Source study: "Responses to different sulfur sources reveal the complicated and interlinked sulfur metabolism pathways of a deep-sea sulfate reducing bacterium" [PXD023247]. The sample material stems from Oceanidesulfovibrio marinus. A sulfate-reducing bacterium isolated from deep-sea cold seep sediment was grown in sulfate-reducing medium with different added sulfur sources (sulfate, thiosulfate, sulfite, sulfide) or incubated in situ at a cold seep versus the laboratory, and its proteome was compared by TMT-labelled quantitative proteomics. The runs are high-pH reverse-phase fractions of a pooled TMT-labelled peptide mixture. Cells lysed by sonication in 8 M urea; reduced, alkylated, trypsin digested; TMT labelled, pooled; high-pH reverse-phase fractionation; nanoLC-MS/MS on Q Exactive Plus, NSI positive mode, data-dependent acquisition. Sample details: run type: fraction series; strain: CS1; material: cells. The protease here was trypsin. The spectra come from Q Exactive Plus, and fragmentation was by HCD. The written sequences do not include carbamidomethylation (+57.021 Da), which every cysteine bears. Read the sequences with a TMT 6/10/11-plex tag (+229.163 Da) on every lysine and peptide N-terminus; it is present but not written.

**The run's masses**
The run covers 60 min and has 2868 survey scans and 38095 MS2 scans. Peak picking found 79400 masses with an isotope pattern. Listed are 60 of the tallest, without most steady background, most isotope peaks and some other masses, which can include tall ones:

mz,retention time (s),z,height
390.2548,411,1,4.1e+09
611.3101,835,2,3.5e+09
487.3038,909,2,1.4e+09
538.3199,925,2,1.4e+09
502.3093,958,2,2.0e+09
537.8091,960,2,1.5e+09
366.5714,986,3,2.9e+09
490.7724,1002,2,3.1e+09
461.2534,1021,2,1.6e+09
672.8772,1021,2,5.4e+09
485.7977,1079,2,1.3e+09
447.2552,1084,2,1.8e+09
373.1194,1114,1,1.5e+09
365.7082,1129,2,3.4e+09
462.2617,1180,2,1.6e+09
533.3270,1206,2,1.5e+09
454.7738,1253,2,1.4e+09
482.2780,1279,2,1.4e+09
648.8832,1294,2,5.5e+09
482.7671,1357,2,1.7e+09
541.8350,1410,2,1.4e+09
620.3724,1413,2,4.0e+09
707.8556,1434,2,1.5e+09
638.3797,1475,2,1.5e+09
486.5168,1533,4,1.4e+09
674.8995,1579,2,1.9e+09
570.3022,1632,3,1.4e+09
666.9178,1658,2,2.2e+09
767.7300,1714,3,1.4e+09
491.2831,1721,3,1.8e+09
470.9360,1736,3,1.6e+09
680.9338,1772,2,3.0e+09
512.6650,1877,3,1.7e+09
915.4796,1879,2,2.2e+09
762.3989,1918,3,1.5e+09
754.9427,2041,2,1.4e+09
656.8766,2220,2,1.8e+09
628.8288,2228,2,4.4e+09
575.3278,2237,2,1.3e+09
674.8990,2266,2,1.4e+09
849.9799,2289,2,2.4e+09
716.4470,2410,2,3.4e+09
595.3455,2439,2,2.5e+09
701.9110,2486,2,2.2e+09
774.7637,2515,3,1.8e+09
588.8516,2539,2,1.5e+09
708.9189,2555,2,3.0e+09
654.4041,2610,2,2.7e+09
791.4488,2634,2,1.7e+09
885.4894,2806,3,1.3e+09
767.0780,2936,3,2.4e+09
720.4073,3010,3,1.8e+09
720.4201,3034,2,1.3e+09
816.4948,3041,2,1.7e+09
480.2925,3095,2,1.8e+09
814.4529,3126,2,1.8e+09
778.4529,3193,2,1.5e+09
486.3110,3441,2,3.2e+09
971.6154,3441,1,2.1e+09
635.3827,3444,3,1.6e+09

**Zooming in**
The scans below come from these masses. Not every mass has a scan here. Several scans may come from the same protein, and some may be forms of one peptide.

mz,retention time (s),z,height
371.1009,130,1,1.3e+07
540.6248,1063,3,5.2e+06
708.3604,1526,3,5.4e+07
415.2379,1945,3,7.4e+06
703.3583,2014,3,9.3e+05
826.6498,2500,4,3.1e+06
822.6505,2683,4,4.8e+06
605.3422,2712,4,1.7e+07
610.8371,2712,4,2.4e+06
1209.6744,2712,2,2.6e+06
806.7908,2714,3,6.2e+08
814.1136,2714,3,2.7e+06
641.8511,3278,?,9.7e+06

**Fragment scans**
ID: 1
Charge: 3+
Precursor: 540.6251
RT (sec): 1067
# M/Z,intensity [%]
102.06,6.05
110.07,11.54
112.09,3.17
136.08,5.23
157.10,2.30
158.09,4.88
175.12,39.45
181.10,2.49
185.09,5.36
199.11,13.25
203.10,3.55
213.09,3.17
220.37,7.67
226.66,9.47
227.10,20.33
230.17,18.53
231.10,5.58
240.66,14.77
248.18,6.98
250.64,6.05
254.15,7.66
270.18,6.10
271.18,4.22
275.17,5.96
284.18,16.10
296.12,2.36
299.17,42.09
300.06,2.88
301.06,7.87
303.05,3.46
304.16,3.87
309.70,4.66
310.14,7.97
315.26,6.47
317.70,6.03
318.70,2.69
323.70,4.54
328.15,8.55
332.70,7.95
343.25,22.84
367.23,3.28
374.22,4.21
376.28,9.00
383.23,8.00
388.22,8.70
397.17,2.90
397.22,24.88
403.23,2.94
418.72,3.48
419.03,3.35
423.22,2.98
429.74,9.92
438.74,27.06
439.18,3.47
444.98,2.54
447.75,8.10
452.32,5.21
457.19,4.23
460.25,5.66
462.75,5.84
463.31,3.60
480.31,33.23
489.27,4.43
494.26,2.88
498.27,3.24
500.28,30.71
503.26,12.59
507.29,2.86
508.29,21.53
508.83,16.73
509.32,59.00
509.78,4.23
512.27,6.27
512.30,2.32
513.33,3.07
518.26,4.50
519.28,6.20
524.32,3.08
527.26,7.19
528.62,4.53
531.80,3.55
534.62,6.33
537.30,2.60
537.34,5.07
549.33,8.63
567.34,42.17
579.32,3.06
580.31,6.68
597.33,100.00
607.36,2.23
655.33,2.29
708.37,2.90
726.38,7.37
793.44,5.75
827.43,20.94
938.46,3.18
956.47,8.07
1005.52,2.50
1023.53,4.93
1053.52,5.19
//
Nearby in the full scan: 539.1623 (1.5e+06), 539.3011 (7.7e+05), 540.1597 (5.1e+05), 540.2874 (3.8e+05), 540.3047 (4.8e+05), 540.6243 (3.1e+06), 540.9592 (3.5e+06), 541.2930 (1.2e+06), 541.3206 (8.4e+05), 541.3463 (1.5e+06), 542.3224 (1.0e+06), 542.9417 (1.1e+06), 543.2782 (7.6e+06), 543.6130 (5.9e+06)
Call: LHSPETEPPVER (confidence 99%)
Peaks accounted for: 102.06 -> immonium E, 110.07 -> immonium H, 112.09 -> immonium R-NH3, 157.10 -> internal-SP-CO, 158.09 -> y1-NH3, 175.12 -> y1, 185.09 -> internal-SP, 199.11 -> internal-PE-CO, 203.10 -> internal-ET-CO, 213.09 -> internal-ET-H2O, 227.10 -> internal-PE, 230.17 -> intact tag, 231.10 -> internal-ET, 240.66 -> b2++, 250.64 -> y4++, 275.17 -> b3-H2O++, 284.18 -> b3++, 299.17 -> y5++, 304.16 -> y2, 310.14 -> internal-PET-H2O, 315.26 -> a1, 323.70 -> b4-H2O++, 328.15 -> internal-PET, 332.70 -> b4++, 343.25 -> b1, 388.22 -> b5-H2O++, 397.22 -> b5++, 403.23 -> y3, 423.22 -> internal-EPPV, 438.74 -> b6-H2O++, 447.75 -> b6++, 452.32 -> a2, 457.19 -> internal-PETE, 480.31 -> b2, 500.28 -> y4, 503.26 -> b7-H2O++, 512.27 -> b7++, 518.26 -> y9-H2O++, 527.26 -> y9++, 534.62 -> prec-H2O+++, 549.33 -> b3-H2O, 567.34 -> b3, 579.32 -> y5-H2O, 580.31 -> y5-NH3, 597.33 -> y5, 708.37 -> y6-H2O, 726.38 -> y6, 793.44 -> b5, 827.43 -> y7, 938.46 -> y8-H2O, 956.47 -> y8, 1005.52 -> b7-H2O, 1023.53 -> b7, 1053.52 -> y9

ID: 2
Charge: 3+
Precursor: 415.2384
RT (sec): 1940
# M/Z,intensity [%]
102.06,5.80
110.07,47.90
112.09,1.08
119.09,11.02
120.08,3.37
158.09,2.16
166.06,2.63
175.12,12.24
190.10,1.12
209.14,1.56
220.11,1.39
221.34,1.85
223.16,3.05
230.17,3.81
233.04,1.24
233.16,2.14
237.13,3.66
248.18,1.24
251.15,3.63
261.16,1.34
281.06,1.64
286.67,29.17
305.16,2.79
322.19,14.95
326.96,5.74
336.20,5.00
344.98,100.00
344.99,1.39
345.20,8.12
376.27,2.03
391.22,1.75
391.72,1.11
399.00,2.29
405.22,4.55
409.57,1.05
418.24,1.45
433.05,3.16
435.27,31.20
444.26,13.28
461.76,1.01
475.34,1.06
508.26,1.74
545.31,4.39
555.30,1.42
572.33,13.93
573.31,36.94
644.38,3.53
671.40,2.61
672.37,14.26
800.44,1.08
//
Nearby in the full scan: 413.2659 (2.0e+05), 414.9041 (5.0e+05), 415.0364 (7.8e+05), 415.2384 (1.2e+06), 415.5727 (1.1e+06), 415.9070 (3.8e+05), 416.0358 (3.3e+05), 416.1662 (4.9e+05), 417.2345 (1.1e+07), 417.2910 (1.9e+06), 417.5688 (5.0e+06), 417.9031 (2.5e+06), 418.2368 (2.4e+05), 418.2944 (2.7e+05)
Call: DVEVHLFR (confidence 99%)
Peaks accounted for: 102.06 -> immonium E, 110.07 -> immonium H, 112.09 -> immonium R-NH3, 120.08 -> immonium F, 158.09 -> y1-NH3, 175.12 -> y1, 209.14 -> internal-VH-CO, 223.16 -> internal-HL-CO, 230.17 -> intact tag, 233.16 -> internal-LF-CO, 237.13 -> internal-VH, 251.15 -> internal-HL, 261.16 -> internal-LF, 286.67 -> y4++, 305.16 -> y2-NH3, 322.19 -> y2, 336.20 -> y5++, 345.20 -> b1, 391.72 -> y6-H2O++, 405.22 -> b5++, 418.24 -> y3-NH3, 435.27 -> y3, 444.26 -> b2, 461.76 -> b6++, 545.31 -> a3, 555.30 -> b3-H2O, 572.33 -> y4, 573.31 -> b3, 644.38 -> a4, 671.40 -> y5, 672.37 -> b4, 800.44 -> y6

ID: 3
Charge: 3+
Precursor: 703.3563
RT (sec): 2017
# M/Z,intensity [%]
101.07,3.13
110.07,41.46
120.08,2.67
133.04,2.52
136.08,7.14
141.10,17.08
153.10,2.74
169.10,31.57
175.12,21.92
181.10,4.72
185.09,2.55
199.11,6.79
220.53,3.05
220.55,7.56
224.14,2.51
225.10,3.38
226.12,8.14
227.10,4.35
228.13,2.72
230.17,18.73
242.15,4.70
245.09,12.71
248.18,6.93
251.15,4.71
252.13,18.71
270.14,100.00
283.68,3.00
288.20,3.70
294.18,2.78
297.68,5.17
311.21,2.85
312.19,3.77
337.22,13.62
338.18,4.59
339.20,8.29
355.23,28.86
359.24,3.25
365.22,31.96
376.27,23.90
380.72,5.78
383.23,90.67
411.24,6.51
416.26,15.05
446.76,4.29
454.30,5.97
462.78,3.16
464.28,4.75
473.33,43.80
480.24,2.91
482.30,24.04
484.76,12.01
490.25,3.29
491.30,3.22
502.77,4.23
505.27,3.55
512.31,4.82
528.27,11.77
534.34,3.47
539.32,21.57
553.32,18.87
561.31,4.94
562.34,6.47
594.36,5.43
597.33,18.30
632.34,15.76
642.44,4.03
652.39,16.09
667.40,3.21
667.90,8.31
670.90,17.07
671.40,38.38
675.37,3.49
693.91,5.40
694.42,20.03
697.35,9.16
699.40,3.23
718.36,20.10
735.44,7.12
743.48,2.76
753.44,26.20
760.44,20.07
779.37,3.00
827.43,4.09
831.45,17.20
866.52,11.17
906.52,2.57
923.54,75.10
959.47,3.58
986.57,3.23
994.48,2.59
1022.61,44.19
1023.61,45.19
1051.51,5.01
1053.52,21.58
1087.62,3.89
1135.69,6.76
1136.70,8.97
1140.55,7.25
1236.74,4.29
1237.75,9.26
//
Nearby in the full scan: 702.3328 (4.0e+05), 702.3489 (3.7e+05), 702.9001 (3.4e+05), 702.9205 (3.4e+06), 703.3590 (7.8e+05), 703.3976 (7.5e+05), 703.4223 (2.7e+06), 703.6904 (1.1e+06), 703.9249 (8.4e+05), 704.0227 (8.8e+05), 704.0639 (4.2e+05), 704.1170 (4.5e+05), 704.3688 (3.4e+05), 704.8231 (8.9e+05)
Relative to scan 1, the neutral mass is about 488.19 Da heavier. Recurring here: that scan's y1, y5, y7 and y9. Moved by the same mass, divided by the ion's charge: scan 1's b1 to 831.45 (b5 here), b2++ to 484.76 (b6++ here), b3++ to 528.27 (b7++ here).
Call: MEIN[Deamidated]LHSPETEPPVER (confidence 55%)
Peaks accounted for: 110.07 -> immonium H, 175.12 -> y1, 230.17 -> intact tag, 484.76 -> b6++, 490.25 -> b2, 528.27 -> b7++, 597.33 -> y5, 697.35 -> prec-H2O+++, 718.36 -> b4, 827.43 -> y7, 831.45 -> b5, 1053.52 -> y9, 1140.55 -> y10

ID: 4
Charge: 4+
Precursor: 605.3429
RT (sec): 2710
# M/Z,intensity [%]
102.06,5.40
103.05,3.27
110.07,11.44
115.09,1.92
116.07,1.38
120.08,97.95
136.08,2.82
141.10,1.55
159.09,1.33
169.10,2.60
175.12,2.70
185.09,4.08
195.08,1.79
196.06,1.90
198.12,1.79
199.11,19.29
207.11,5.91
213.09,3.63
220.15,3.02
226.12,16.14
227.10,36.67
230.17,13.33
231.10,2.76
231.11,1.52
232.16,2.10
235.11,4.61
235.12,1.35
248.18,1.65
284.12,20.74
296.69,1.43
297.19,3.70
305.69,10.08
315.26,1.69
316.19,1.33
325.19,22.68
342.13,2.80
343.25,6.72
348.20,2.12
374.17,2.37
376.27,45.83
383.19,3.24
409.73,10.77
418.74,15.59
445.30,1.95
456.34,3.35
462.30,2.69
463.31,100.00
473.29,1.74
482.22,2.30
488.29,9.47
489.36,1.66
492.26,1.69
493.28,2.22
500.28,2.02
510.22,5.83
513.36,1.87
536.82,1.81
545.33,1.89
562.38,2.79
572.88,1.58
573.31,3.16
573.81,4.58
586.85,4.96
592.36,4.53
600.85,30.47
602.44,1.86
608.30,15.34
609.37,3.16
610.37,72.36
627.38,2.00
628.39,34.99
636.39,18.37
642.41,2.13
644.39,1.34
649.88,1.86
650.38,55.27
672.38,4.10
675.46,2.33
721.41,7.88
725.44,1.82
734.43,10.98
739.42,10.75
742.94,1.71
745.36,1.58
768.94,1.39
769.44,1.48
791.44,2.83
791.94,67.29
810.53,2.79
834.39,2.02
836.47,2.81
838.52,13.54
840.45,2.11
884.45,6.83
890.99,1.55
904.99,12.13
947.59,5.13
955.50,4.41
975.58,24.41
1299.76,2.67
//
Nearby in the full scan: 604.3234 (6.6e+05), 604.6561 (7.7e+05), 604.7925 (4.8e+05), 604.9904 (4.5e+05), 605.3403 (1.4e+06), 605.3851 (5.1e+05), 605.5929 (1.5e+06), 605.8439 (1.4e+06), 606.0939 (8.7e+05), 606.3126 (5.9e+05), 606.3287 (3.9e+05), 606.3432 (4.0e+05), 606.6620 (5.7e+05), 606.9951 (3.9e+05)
Call: LLGDPIHPQVPADPEFSK (confidence 99%)
Peaks accounted for: 102.06 -> immonium E, 110.07 -> immonium H, 120.08 -> immonium F, 141.10 -> internal-PA-CO, 169.10 -> internal-PA, 185.09 -> internal-DP-CO, 198.12 -> internal-PQ-CO, 199.11 -> internal-PE-CO, 207.11 -> internal-FS-CO, 213.09 -> internal-DP, 226.12 -> internal-PQ, 227.10 -> internal-PE, 230.17 -> intact tag, 232.16 -> y2++, 235.11 -> internal-FS, 235.12 -> internal-HP, 284.12 -> internal-PAD, 296.69 -> y3-H2O++, 305.69 -> y3++, 315.26 -> a1, 325.19 -> internal-PQV, 342.13 -> internal-DPE, 343.25 -> b1, 348.20 -> internal-PIH, 374.17 -> internal-PEF, 376.27 -> y1, 383.19 -> internal-LGDP, 409.73 -> y5-H2O++, 418.74 -> y5++, 445.30 -> y2-H2O, 456.34 -> b2, 463.31 -> y2, 488.29 -> b7++, 493.28 -> internal-PQVPA, 510.22 -> internal-PADPE, 513.36 -> b3, 536.82 -> b8++, 573.31 -> internal-PIHPQ, 592.36 -> y3-H2O, 600.85 -> b9++, 608.30 -> internal-PQVPAD, 610.37 -> y3, 628.39 -> b4, 650.38 -> b10++, 672.38 -> internal-PIHPQV, 721.41 -> y4-H2O, 725.44 -> b5, 734.43 -> b12++, 739.42 -> y4, 791.94 -> b13++, 810.53 -> a6, 836.47 -> y5, 838.52 -> b6, 904.99 -> b15++, 947.59 -> a7, 975.58 -> b7, 1299.76 -> b10

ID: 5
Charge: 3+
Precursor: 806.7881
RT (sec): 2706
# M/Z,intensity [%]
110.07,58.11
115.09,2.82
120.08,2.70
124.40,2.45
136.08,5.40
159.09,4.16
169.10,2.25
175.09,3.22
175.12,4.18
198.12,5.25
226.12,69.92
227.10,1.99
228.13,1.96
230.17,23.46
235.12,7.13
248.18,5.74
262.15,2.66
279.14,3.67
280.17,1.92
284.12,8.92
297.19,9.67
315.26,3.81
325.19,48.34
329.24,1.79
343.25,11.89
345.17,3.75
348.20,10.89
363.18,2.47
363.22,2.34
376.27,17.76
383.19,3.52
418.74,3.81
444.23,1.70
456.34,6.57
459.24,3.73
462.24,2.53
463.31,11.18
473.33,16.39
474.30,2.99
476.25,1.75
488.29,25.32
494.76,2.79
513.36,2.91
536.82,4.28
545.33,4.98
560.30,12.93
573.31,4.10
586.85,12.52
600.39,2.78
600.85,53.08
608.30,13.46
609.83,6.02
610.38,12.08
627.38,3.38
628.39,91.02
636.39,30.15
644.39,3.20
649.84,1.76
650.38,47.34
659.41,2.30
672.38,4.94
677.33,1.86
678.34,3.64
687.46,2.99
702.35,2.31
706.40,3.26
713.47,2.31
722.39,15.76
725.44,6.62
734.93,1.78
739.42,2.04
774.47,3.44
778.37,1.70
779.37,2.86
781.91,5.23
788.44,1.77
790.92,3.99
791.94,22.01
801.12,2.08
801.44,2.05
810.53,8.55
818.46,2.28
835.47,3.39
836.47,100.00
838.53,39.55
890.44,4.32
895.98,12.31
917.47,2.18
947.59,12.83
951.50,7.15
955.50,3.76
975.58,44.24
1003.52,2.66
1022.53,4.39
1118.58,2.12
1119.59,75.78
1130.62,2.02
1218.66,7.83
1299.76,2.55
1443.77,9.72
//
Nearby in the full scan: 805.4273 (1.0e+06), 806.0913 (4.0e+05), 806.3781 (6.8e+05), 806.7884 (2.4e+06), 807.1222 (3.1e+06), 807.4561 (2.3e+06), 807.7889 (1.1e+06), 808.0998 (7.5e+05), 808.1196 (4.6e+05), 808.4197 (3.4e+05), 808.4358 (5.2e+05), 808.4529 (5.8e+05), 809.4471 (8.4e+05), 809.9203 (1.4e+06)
Same neutral mass as scan 4, in a different charge state and at about the same time. Recurring here: scan 4's b10++, b13++, y1, y2, y3, y4, y5 and y5++.
Call: LLGDPIHPQVPADPEFSK (confidence 99%)
Peaks accounted for: 110.07 -> immonium H, 120.08 -> immonium F, 169.10 -> internal-PA, 198.12 -> internal-PQ-CO, 226.12 -> internal-PQ, 227.10 -> internal-PE, 228.13 -> internal-QV, 230.17 -> intact tag, 235.12 -> internal-HP, 284.12 -> internal-PAD, 315.26 -> a1, 325.19 -> internal-PQV, 343.25 -> b1, 348.20 -> internal-PIH, 363.18 -> internal-HPQ, 376.27 -> y1, 383.19 -> internal-LGDP, 418.74 -> y5++, 456.34 -> b2, 462.24 -> internal-HPQV, 463.31 -> y2, 476.25 -> y6++, 488.29 -> b7++, 513.36 -> b3, 536.82 -> b8++, 560.30 -> y8++, 573.31 -> internal-PIHPQ, 600.39 -> a4, 600.85 -> b9++, 608.30 -> internal-PQVPAD, 609.83 -> y9++, 610.38 -> y3, 628.39 -> b4, 650.38 -> b10++, 672.38 -> internal-PIHPQV, 722.39 -> y11++, 725.44 -> b5, 739.42 -> y4, 781.91 -> y12-H2O++, 790.92 -> y12++, 791.94 -> b13++, 810.53 -> a6, 818.46 -> y5-H2O, 836.47 -> y5, 838.53 -> b6, 895.98 -> y14++, 947.59 -> a7, 951.50 -> y6, 975.58 -> b7, 1022.53 -> y7, 1119.59 -> y8, 1218.66 -> y9, 1299.76 -> b10, 1443.77 -> y11

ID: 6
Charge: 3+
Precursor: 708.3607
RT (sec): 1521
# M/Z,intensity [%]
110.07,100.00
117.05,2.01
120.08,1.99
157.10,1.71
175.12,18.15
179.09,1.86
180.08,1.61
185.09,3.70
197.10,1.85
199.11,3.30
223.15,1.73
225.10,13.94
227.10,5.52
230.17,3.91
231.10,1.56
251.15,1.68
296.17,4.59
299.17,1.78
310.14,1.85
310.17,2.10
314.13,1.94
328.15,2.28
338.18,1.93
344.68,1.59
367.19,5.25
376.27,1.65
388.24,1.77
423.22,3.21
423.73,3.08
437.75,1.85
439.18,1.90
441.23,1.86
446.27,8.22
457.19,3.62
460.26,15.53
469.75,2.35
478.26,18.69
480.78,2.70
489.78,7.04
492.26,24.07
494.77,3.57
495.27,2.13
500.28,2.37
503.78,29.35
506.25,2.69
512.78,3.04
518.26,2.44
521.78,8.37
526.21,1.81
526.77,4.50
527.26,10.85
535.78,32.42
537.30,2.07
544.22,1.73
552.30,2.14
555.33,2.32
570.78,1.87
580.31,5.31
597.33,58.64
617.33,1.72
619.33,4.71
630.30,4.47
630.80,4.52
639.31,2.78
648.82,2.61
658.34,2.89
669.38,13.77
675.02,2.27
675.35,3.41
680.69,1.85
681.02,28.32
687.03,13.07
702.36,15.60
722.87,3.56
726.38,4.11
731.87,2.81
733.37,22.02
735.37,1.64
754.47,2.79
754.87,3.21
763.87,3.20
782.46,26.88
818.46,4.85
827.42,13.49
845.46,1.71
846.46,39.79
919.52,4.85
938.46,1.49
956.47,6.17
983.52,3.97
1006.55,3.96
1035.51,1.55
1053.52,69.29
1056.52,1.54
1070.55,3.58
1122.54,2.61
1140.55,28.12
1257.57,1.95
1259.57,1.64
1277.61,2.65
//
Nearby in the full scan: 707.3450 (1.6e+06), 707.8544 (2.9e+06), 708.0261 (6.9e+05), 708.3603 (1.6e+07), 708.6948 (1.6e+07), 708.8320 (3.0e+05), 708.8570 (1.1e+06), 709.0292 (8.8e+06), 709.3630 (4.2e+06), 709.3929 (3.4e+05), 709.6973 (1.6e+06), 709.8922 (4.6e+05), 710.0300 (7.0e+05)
Compared with scan 1, the neutral mass is about 503.21 Da heavier. Shared peaks include that scan's y4, y5, y5++, y6, y7, y8, y9 and y9++. Moved by the same mass, divided by the ion's charge: scan 1's b1 to 846.46 (b5 here), b2 to 983.52 (b6 here), b2++ to 492.26 (b6++ here), b3 to 1070.55 (b7 here), b3++ to 535.78 (b7++ here).
Call: M[Oxidation]EINLHSPETEPPVER (confidence 99%)
Peaks accounted for: 110.07 -> immonium H, 157.10 -> internal-SP-CO, 175.12 -> y1, 185.09 -> internal-SP, 197.10 -> internal-HS-CO, 199.11 -> internal-PE-CO, 223.15 -> internal-LH-CO, 225.10 -> internal-HS, 227.10 -> internal-PE, 230.17 -> intact tag, 231.10 -> internal-ET, 251.15 -> internal-LH, 299.17 -> y5++, 310.14 -> internal-PET-H2O, 314.13 -> internal-SPE, 328.15 -> internal-PET, 338.18 -> internal-LHS, 423.22 -> internal-EPPV, 457.19 -> internal-PETE, 492.26 -> b6++, 500.28 -> y4, 506.25 -> b2, 518.26 -> y9-H2O++, 526.77 -> b7-H2O++, 527.26 -> y9++, 535.78 -> b7++, 555.33 -> b3-CH4SO, 570.78 -> y10++, 580.31 -> y5-NH3, 597.33 -> y5, 619.33 -> b3, 630.30 -> y11-H2O++, 630.80 -> y11-H2O++ isotope, 639.31 -> y11++, 648.82 -> b9++, 669.38 -> b4-CH4SO, 687.03 -> prec-CH4SO+++, 702.36 -> prec-H2O+++, 726.38 -> y6, 733.37 -> b4, 754.87 -> b11-H2O++, 763.87 -> b11++, 782.46 -> b5-CH4SO, 818.46 -> a5, 827.42 -> y7, 846.46 -> b5, 919.52 -> b6-CH4SO, 938.46 -> y8-H2O, 956.47 -> y8, 983.52 -> b6, 1006.55 -> b7-CH4SO, 1035.51 -> y9-H2O, 1053.52 -> y9, 1070.55 -> b7, 1122.54 -> y10-H2O, 1140.55 -> y10, 1277.61 -> y11

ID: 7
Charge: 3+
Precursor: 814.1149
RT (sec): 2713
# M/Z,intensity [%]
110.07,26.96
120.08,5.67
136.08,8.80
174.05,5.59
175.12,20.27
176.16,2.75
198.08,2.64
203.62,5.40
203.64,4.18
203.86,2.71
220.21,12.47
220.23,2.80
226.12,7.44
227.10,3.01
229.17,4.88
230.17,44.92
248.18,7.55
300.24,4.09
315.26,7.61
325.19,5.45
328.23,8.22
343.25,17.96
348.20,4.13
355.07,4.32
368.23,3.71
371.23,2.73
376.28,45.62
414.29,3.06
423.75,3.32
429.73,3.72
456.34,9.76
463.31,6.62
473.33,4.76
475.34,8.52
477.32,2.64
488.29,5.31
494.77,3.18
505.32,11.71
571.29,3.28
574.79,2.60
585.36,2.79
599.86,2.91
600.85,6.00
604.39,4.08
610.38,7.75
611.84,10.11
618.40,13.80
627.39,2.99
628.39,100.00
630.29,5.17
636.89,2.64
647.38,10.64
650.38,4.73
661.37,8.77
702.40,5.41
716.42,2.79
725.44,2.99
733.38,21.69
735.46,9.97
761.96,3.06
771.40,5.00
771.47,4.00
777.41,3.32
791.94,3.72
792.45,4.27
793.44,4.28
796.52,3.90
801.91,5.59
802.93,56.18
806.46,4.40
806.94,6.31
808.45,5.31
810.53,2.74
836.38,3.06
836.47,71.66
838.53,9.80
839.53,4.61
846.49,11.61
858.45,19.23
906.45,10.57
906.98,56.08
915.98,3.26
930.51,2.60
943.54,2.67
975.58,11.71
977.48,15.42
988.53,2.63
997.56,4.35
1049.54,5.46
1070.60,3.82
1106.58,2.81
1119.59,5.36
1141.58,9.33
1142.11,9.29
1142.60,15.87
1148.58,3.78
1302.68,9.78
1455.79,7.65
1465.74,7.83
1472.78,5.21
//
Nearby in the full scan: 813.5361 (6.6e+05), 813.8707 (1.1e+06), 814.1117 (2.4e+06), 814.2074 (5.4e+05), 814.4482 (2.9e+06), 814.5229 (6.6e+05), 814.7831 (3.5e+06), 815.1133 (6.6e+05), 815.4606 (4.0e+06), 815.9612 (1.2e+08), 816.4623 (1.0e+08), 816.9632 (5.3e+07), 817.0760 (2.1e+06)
Relative to scan 4, the neutral mass is about 21.98 Da heavier. Shared peaks include scan 4's b5, b7, b7++, b9++, y1, y2, y3 and y5. Shifted by that mass, divided by the ion's charge: scan 4's b13++ to 802.93, b15++ to 915.98.
Call: LLGDPIHPQVPADPEFSK + a sodium ion in place of a proton (+21.982 Da) (site open) (confidence 90%)
Peaks accounted for: 110.07 -> immonium H, 120.08 -> immonium F, 226.12 -> internal-PQ, 227.10 -> internal-PE, 230.17 -> intact tag, 315.26 -> a1, 325.19 -> internal-PQV, 343.25 -> b1, 348.20 -> internal-PIH, 376.28 -> y1, 456.34 -> b2, 463.31 -> y2, 488.29 -> b7++, 571.29 -> y8++, 600.85 -> b9++, 610.38 -> y3, 628.39 -> b4, 630.29 -> internal-PQVPAD[Cation:Na], 725.44 -> b5, 733.38 -> y11++, 801.91 -> y12++, 802.93 -> b13++, 836.47 -> y5, 858.45 -> y13++, 906.98 -> y14++, 915.98 -> b15++, 975.58 -> b7, 1049.54 -> y17++, 1141.58 -> y8, 1465.74 -> y11

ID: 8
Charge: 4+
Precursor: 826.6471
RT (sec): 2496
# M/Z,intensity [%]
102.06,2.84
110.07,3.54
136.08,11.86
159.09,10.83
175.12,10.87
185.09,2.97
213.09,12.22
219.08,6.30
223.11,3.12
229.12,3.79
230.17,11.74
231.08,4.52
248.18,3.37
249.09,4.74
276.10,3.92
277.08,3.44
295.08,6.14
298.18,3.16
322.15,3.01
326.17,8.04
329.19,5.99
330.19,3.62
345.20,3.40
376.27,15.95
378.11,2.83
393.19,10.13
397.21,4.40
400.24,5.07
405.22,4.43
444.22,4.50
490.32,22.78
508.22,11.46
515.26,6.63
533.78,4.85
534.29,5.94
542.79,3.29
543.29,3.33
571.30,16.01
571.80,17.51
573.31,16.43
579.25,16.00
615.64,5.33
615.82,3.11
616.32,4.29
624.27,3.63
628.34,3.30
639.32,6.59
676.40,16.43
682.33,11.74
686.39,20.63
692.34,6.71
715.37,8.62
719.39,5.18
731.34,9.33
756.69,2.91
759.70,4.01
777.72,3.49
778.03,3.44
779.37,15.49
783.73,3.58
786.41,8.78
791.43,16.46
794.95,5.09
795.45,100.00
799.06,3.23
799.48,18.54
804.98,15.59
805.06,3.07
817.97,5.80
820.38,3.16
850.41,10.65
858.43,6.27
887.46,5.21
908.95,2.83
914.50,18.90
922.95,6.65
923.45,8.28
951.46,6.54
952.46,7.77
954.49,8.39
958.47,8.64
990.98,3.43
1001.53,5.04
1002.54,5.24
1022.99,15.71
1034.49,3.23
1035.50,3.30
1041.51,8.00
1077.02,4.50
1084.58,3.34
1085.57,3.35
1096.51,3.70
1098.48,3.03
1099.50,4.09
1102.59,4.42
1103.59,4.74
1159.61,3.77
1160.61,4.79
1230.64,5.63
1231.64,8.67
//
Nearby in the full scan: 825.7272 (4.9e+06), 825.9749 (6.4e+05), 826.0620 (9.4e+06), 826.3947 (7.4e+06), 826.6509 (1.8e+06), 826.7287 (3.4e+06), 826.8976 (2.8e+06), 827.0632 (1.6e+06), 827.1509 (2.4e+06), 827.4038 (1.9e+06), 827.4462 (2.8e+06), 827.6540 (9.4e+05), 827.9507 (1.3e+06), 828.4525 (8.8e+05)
Against scan 2, this peptide measures about 2059.87 Da heavier. The peaks in common include that scan's b1, b3 and b5++.
Call: DVEVHLFRPDYDEAEM[Oxidation]ASYDWNK (confidence 99%)
Peaks accounted for: 102.06 -> immonium E, 110.07 -> immonium H, 136.08 -> immonium Y, 159.09 -> immonium W, 230.17 -> intact tag, 330.19 -> y3-NH3++, 345.20 -> b1, 376.27 -> y1, 405.22 -> b5++, 490.32 -> y2, 534.29 -> b11+++, 573.31 -> b3, 615.64 -> b13+++, 639.32 -> b14+++, 676.40 -> y3, 682.33 -> b15+++, 719.39 -> b10++, 731.34 -> b16+++, 791.43 -> y4, 858.43 -> b12++, 922.95 -> b13++, 923.45 -> b13++ isotope, 954.49 -> y5, 958.47 -> b14++, 1022.99 -> b15++, 1096.51 -> b16++

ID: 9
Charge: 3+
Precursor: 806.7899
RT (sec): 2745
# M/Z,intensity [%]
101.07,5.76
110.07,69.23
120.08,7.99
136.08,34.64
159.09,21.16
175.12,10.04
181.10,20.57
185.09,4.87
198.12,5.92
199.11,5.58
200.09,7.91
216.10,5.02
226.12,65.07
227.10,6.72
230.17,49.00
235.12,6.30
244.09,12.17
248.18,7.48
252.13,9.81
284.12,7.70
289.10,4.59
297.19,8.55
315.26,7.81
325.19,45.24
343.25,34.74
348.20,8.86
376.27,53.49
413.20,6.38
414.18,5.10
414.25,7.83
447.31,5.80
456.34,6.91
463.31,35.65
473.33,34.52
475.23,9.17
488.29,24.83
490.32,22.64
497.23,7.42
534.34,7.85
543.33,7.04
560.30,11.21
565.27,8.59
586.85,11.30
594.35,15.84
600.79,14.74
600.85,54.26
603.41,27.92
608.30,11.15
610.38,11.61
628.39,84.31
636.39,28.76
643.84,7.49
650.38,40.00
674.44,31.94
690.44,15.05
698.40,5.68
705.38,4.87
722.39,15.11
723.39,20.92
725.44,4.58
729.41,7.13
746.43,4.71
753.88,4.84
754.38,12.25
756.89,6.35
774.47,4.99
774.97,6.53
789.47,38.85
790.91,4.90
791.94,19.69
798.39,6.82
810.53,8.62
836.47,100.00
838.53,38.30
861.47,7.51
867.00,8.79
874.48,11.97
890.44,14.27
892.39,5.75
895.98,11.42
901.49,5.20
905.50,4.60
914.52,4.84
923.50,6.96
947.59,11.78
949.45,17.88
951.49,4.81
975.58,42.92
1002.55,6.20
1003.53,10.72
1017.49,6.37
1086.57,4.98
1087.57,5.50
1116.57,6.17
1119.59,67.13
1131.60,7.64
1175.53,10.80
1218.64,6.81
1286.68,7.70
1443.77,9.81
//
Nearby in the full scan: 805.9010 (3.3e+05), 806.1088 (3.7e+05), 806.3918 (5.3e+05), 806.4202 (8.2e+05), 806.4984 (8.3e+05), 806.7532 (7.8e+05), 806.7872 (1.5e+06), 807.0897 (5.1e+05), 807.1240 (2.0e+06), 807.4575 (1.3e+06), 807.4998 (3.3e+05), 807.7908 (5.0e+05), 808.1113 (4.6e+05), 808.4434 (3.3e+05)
Same neutral mass as scan 4, in a different charge state. The peaks in common include scan 4's b7++, b9++, b10++, b13++, y1, y2, y3 and y5.
Call: LLGDPIHPQVPADPEFSK (confidence 99%)
Peaks accounted for: 101.07 -> immonium Q, 110.07 -> immonium H, 120.08 -> immonium F, 198.12 -> internal-PQ-CO, 199.11 -> internal-PE-CO, 226.12 -> internal-PQ, 227.10 -> internal-PE, 230.17 -> intact tag, 235.12 -> internal-HP, 284.12 -> internal-PAD, 315.26 -> a1, 325.19 -> internal-PQV, 343.25 -> b1, 348.20 -> internal-PIH, 376.27 -> y1, 456.34 -> b2, 463.31 -> y2, 488.29 -> b7++, 560.30 -> y8++, 600.85 -> b9++, 608.30 -> internal-PQVPAD, 610.38 -> y3, 628.39 -> b4, 650.38 -> b10++, 722.39 -> y11++, 725.44 -> b5, 790.91 -> y12++, 791.94 -> b13++, 810.53 -> a6, 836.47 -> y5, 838.53 -> b6, 895.98 -> y14++, 947.59 -> a7, 951.49 -> y6, 975.58 -> b7, 1119.59 -> y8, 1218.64 -> y9, 1443.77 -> y11
Probable co-eluting peptide: MQLGIETPLYMSHGVASK/3 at m/z 807.44, with 534.34 -> y3, 690.44 -> y5, 901.49 -> b6, 914.52 -> y7, 1002.55 -> b7

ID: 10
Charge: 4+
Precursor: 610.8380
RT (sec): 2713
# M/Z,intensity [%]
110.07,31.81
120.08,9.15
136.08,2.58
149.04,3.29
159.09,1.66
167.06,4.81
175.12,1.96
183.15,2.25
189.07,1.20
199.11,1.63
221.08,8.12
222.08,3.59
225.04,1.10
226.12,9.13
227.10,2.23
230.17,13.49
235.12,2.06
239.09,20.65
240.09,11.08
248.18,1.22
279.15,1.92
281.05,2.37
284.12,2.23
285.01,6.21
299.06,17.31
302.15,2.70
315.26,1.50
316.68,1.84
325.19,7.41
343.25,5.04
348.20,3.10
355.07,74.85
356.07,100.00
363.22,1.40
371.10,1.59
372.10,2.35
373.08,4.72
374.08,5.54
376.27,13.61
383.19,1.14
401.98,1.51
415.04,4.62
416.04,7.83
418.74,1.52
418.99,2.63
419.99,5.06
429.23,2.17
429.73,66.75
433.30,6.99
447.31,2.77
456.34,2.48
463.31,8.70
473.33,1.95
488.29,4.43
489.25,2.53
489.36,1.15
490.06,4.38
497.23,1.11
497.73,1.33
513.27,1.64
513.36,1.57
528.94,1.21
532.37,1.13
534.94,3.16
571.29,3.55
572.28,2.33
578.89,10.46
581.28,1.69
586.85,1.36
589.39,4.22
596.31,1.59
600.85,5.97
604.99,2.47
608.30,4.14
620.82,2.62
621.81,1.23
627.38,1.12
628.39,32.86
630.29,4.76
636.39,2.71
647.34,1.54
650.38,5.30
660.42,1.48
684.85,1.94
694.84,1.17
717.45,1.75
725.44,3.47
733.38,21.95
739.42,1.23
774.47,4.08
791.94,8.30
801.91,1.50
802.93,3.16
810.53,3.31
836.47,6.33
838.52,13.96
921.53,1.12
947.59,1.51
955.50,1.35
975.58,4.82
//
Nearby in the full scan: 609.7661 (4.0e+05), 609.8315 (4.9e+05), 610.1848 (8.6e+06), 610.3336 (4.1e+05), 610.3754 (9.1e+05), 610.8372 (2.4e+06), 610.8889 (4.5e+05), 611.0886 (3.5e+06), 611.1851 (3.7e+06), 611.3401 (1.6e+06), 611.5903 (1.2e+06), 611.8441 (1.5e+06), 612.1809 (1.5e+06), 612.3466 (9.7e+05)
The same neutral mass as scan 7, at another charge and at about the same time. Shared peaks include that scan's b9++, b13++, y1, y2, y5, y8++, y11++ and y12++.
Call: LLGDPIHPQVPADPEFSK, carrying a sodium ion in place of a proton (+21.982 Da) at an undetermined site (confidence 90%)
Peaks accounted for: 110.07 -> immonium H, 120.08 -> immonium F, 230.17 -> intact tag, 315.26 -> a1, 325.19 -> internal-PQV, 343.25 -> b1, 348.20 -> internal-PIH, 376.27 -> y1, 383.19 -> internal-LGDP, 418.74 -> y5++, 456.34 -> b2, 463.31 -> y2, 488.29 -> b7++, 513.36 -> b3, 534.94 -> y12+++, 571.29 -> y8++, 600.85 -> b9++, 604.99 -> y14+++, 620.82 -> y9++, 628.39 -> b4, 630.29 -> internal-PQVPAD[Cation:Na], 650.38 -> b10++, 684.85 -> y10++, 725.44 -> b5, 733.38 -> y11++, 739.42 -> y4, 801.91 -> y12++, 802.93 -> b13++, 810.53 -> a6, 836.47 -> y5, 838.52 -> b6, 947.59 -> a7, 975.58 -> b7

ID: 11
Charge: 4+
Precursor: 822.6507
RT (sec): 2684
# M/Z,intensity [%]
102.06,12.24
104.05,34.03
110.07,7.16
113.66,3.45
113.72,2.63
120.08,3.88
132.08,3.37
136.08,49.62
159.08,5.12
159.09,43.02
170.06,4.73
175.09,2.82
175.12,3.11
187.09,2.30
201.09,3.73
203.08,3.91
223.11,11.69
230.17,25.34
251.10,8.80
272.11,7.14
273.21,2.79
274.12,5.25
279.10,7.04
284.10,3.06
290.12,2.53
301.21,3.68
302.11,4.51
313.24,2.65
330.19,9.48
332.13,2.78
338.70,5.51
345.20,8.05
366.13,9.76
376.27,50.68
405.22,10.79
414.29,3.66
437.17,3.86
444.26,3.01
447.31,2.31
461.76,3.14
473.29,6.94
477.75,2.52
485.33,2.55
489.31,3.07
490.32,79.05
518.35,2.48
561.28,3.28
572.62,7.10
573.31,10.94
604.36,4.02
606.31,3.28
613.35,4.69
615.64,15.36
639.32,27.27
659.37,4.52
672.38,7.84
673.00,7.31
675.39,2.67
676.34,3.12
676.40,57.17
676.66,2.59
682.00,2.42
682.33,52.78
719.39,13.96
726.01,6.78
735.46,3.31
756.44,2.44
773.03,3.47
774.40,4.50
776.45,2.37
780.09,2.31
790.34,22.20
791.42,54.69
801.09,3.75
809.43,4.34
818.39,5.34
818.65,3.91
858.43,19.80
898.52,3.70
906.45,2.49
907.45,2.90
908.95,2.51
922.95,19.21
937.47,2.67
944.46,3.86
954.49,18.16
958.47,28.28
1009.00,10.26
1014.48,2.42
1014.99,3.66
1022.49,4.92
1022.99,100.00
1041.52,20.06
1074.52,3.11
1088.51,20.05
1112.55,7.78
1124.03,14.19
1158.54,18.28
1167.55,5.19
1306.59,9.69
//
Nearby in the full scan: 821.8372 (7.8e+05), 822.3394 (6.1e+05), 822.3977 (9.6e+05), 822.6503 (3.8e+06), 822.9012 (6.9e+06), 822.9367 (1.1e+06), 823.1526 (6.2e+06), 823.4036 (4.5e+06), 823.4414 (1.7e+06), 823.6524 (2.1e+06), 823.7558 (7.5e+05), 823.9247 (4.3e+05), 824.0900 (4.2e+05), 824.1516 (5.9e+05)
Against scan 8, this peptide measures about 15.99 Da lighter. The peaks in common include scan 8's b14+++, b15++, b15+++, y1, y2, y3, y4 and y5. Shifted by that mass, divided by the ion's charge: that scan's b16++ to 1088.51, b16+++ to 726.01.
Call: DVEVHLFRPDYDEAEMASYDWNK (confidence 99%)
Peaks accounted for: 102.06 -> immonium E, 104.05 -> immonium M, 110.07 -> immonium H, 120.08 -> immonium F, 136.08 -> immonium Y, 159.08 -> internal-AS, 159.09 -> immonium W, 175.09 -> internal-MA-CO, 201.09 -> internal-EA, 203.08 -> internal-MA, 223.11 -> internal-SY-CO, 230.17 -> intact tag, 251.10 -> internal-SY, 272.11 -> internal-MAS-H2O, 274.12 -> internal-DW-CO, 279.10 -> internal-DY, 290.12 -> internal-MAS, 302.11 -> internal-DW, 330.19 -> y3-NH3++, 332.13 -> internal-AEM, 338.70 -> y3++, 345.20 -> b1, 366.13 -> internal-SYD, 376.27 -> y1, 405.22 -> b5++, 437.17 -> internal-ASYD, 444.26 -> b2, 461.76 -> b6++, 473.29 -> y2-NH3, 477.75 -> y5++, 490.32 -> y2, 572.62 -> b12+++, 573.31 -> b3, 613.35 -> b8++, 615.64 -> b13+++, 639.32 -> b14+++, 659.37 -> y3-NH3, 672.38 -> b4, 676.40 -> y3, 682.33 -> b15+++, 719.39 -> b10++, 726.01 -> b16+++, 774.40 -> y4-NH3, 791.42 -> y4, 809.43 -> b5, 818.39 -> prec-NH3++++, 818.65 -> prec-NH3++++ isotope, 858.43 -> b12++, 922.95 -> b13++, 954.49 -> y5, 958.47 -> b14++, 1014.48 -> b15-NH3++, 1014.99 -> b15-NH3++ isotope, 1022.99 -> b15++, 1041.52 -> y6, 1088.51 -> b16++, 1112.55 -> y7, 1124.03 -> b17++, 1158.54 -> b18-H2O++, 1167.55 -> b18++, 1306.59 -> b20++

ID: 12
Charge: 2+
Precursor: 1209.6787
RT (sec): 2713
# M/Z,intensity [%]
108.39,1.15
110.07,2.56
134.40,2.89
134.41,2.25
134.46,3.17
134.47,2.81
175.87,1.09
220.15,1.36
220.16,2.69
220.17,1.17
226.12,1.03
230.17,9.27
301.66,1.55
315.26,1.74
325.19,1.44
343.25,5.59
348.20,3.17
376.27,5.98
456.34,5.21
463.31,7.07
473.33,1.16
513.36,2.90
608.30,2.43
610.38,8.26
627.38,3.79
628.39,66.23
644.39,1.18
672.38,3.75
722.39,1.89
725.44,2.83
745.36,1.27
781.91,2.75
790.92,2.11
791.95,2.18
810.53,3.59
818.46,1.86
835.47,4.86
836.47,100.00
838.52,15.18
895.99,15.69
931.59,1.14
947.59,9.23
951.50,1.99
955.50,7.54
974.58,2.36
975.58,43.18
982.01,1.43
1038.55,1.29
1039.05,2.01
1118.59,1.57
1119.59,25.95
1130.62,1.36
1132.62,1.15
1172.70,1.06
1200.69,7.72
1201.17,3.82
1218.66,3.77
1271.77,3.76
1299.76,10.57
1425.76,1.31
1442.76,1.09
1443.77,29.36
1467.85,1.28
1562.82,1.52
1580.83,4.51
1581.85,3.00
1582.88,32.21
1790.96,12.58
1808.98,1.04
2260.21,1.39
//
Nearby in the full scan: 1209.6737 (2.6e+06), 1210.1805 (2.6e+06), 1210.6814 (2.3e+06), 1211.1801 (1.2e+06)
Same neutral mass as scan 4, at another charge and at about the same time. Recurring here: scan 4's b6, b7, b10, b13++, y1, y2, y3 and y5.
Call: LLGDPIHPQVPADPEFSK (confidence 99%)
Peaks accounted for: 110.07 -> immonium H, 226.12 -> internal-PQ, 230.17 -> intact tag, 315.26 -> a1, 325.19 -> internal-PQV, 343.25 -> b1, 348.20 -> internal-PIH, 376.27 -> y1, 456.34 -> b2, 463.31 -> y2, 513.36 -> b3, 608.30 -> internal-PQVPAD, 610.38 -> y3, 628.39 -> b4, 672.38 -> internal-PIHPQV, 722.39 -> y11++, 725.44 -> b5, 781.91 -> y12-H2O++, 790.92 -> y12++, 791.95 -> b13++, 810.53 -> a6, 818.46 -> y5-H2O, 836.47 -> y5, 838.52 -> b6, 895.99 -> y14++, 947.59 -> a7, 951.50 -> y6, 975.58 -> b7, 982.01 -> y16++, 1038.55 -> y17++, 1039.05 -> y17++ isotope, 1119.59 -> y8, 1172.70 -> a9, 1200.69 -> b9, 1218.66 -> y9, 1271.77 -> a10, 1299.76 -> b10, 1425.76 -> y11-H2O, 1443.77 -> y11, 1467.85 -> b12, 1562.82 -> y12-H2O, 1580.83 -> y12, 1582.88 -> b13, 1790.96 -> y14, 1808.98 -> b15

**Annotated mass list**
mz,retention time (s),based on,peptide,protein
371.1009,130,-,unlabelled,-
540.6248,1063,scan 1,LHSPETEPPVER,Uncharacterized protein (A0A6P1ZM83)
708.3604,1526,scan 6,M[Oxidation]EINLHSPETEPPVER,Uncharacterized protein (A0A6P1ZM83)
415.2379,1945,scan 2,DVEVHLFR,Uncharacterized protein (A0A6P1ZM83)
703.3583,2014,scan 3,MEIN[Deamidated]LHSPETEPPVER (uncertain),"Uncharacterized protein (A0A6P1ZM83), if the peptide is right"
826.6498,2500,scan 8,DVEVHLFRPDYDEAEM[Oxidation]ASYDWNK,Uncharacterized protein (A0A6P1ZM83)
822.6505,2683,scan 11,DVEVHLFRPDYDEAEMASYDWNK,Uncharacterized protein (A0A6P1ZM83)
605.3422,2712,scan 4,LLGDPIHPQVPADPEFSK,Uncharacterized protein (A0A6P1ZM83)
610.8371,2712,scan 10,LLGDPIHPQVPADPEFSK with a sodium ion in place of a proton (+21.982 Da) (unlocalised),Uncharacterized protein (A0A6P1ZM83)
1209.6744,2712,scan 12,LLGDPIHPQVPADPEFSK,Uncharacterized protein (A0A6P1ZM83)
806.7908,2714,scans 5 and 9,LLGDPIHPQVPADPEFSK,Uncharacterized protein (A0A6P1ZM83)
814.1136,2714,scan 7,"LLGDPIHPQVPADPEFSK, carrying a sodium ion in place of a proton (+21.982 Da) at an undetermined site",Uncharacterized protein (A0A6P1ZM83)
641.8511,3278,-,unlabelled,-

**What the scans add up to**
- Scans 1, 2, 4, 5, 6, 7, 8, 9, 10, 11 and 12: 5 peptides of Uncharacterized protein (DQK91_07170, A0A6P1ZM83). These scans cover residues 1-16 and 32-72 of its 162 residues. Scan 3 may belong here too.